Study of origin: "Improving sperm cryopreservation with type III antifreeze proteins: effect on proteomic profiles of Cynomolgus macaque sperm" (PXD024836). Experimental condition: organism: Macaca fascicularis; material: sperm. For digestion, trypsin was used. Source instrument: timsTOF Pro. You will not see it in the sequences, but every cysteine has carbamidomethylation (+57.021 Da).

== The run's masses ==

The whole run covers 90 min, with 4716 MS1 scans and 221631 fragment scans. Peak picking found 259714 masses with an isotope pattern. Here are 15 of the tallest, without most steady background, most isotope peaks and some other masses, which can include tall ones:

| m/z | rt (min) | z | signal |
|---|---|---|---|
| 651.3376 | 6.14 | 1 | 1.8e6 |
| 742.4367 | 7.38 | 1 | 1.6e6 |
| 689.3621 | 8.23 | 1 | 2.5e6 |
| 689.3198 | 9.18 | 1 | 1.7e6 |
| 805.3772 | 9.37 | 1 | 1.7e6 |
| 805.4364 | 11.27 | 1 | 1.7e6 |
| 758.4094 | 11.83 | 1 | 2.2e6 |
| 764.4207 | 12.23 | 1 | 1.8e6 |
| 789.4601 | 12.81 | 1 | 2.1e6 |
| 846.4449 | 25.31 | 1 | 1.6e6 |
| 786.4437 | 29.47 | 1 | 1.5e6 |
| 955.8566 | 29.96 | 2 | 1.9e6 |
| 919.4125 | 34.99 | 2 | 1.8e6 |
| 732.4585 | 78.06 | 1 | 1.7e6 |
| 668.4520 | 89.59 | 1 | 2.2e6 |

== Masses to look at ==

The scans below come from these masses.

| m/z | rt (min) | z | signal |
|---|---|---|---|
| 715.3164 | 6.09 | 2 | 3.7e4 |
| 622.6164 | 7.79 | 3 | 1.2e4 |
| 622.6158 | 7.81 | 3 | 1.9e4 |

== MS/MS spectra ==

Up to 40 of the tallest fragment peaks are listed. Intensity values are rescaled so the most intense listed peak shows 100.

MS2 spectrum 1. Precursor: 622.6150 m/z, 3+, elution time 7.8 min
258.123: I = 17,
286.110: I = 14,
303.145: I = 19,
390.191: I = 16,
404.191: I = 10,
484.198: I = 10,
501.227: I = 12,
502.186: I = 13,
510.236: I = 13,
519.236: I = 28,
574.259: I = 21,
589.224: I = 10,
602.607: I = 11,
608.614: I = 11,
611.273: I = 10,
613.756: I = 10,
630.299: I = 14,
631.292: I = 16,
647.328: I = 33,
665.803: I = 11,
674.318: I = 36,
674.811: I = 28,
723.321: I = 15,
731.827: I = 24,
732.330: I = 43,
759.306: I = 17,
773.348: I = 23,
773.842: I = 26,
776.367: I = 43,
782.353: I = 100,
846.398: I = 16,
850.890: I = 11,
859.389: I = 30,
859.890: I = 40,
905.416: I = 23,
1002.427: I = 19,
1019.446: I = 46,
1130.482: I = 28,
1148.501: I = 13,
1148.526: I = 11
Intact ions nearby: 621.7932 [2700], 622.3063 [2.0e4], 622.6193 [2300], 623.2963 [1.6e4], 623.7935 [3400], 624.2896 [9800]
Interpreted peaks: {"y13^2": 782.353, "y8": 1019.446, "y6": 776.367, "y14-NH3^2 iso1": 859.890, "y5": 647.328, "y14-NH3^2": 859.389, "y9-NH3": 1130.482, "y4": 519.236, "y13-NH3^2": 773.842, "y12^2": 731.827, "y13-H2O^2": 773.348, "y7": 905.416, "y9^2": 574.259, "y8-NH3": 1002.427, "b2": 303.145, "y3": 390.191, "y12-NH3^2": 723.321, "y5-NH3": 630.299, "b4-NH3": 502.186, "y8^2": 510.236, "y4-H2O": 501.227, "b11-NH3^2": 665.803, "b5-NH3": 589.224, "b3": 404.191}
ID: MK[Carbamyl]TDSLQNEEKEENK [0.50]; or [Carbamyl]-MKTDSLQNEEKEENK [0.35]
Too few site-determining ions to place the modification firmly.

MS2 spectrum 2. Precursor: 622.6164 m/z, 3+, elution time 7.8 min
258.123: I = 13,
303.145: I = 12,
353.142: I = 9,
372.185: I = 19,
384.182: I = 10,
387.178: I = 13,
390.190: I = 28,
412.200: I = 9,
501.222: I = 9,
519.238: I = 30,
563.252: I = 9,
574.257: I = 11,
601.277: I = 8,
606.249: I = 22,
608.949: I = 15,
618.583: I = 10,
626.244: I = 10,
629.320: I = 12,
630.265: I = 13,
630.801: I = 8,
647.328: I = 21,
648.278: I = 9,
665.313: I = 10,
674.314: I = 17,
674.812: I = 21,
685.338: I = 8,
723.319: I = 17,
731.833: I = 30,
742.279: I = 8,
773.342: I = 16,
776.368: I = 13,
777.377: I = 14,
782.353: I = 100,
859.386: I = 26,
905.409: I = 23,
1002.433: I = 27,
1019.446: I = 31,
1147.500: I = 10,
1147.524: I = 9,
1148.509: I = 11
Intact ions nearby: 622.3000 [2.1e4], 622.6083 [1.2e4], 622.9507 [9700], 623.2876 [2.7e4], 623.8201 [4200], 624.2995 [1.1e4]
Interpreted peaks: {"y13^2": 782.353, "y8": 1019.446, "y12^2": 731.833, "y4": 519.238, "y3": 390.190, "y8-NH3": 1002.433, "y14-NH3^2": 859.386, "y7": 905.409, "b5": 606.249, "b11^2 iso1": 674.812, "y5": 647.328, "y3-H2O": 372.185, "y12-NH3^2": 723.319, "b11^2": 674.314, "y13-H2O^2": 773.342, "y6": 776.368, "b2": 303.145, "y5-H2O": 629.320, "y9^2": 574.257, "y4-H2O": 501.222, "y9": 1147.524, "y10^2": 630.801}
ID: MK[Carbamyl]TDSLQNEEKEENK [0.85]; or anything else [0.15]

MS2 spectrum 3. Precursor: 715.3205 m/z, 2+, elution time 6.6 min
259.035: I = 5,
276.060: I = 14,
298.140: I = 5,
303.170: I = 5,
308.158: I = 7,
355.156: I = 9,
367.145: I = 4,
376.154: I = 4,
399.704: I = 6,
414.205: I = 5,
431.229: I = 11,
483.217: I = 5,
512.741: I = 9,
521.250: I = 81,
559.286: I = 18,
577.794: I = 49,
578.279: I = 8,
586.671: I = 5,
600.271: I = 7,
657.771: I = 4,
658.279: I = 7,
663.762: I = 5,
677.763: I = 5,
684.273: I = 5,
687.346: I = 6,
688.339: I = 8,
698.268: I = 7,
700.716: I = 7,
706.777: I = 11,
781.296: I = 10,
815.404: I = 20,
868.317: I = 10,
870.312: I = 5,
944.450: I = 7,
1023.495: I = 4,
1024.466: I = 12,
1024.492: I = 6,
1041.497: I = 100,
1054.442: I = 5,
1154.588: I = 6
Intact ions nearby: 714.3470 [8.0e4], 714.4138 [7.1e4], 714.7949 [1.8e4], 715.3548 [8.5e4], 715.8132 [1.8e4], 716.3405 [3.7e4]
Interpreted peaks: {"y8": 1041.497, "y8^2": 521.250, "y9^2": 577.794, "y6": 815.404, "y4": 559.286, "b2": 276.060, "y3": 431.229, "internal PEQ": 355.156, "y8-NH3^2": 512.741, "y7": 944.450, "y9": 1154.588, "y8-NH3": 1024.492, "y5": 687.346, "y3-NH3": 414.205, "y2": 303.170, "internal PEQQ": 483.217, "y8-H2O": 1023.495}
ID: DCLPEQQQQQR [0.99]

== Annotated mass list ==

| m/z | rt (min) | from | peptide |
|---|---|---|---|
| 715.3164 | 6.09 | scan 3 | DCLPEQQQQQR |
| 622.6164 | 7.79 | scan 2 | MK[Carbamyl]TDSLQNEEKEENK |
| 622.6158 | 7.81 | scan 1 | MK[Carbamyl]TDSLQNEEKEENK (site uncertain) |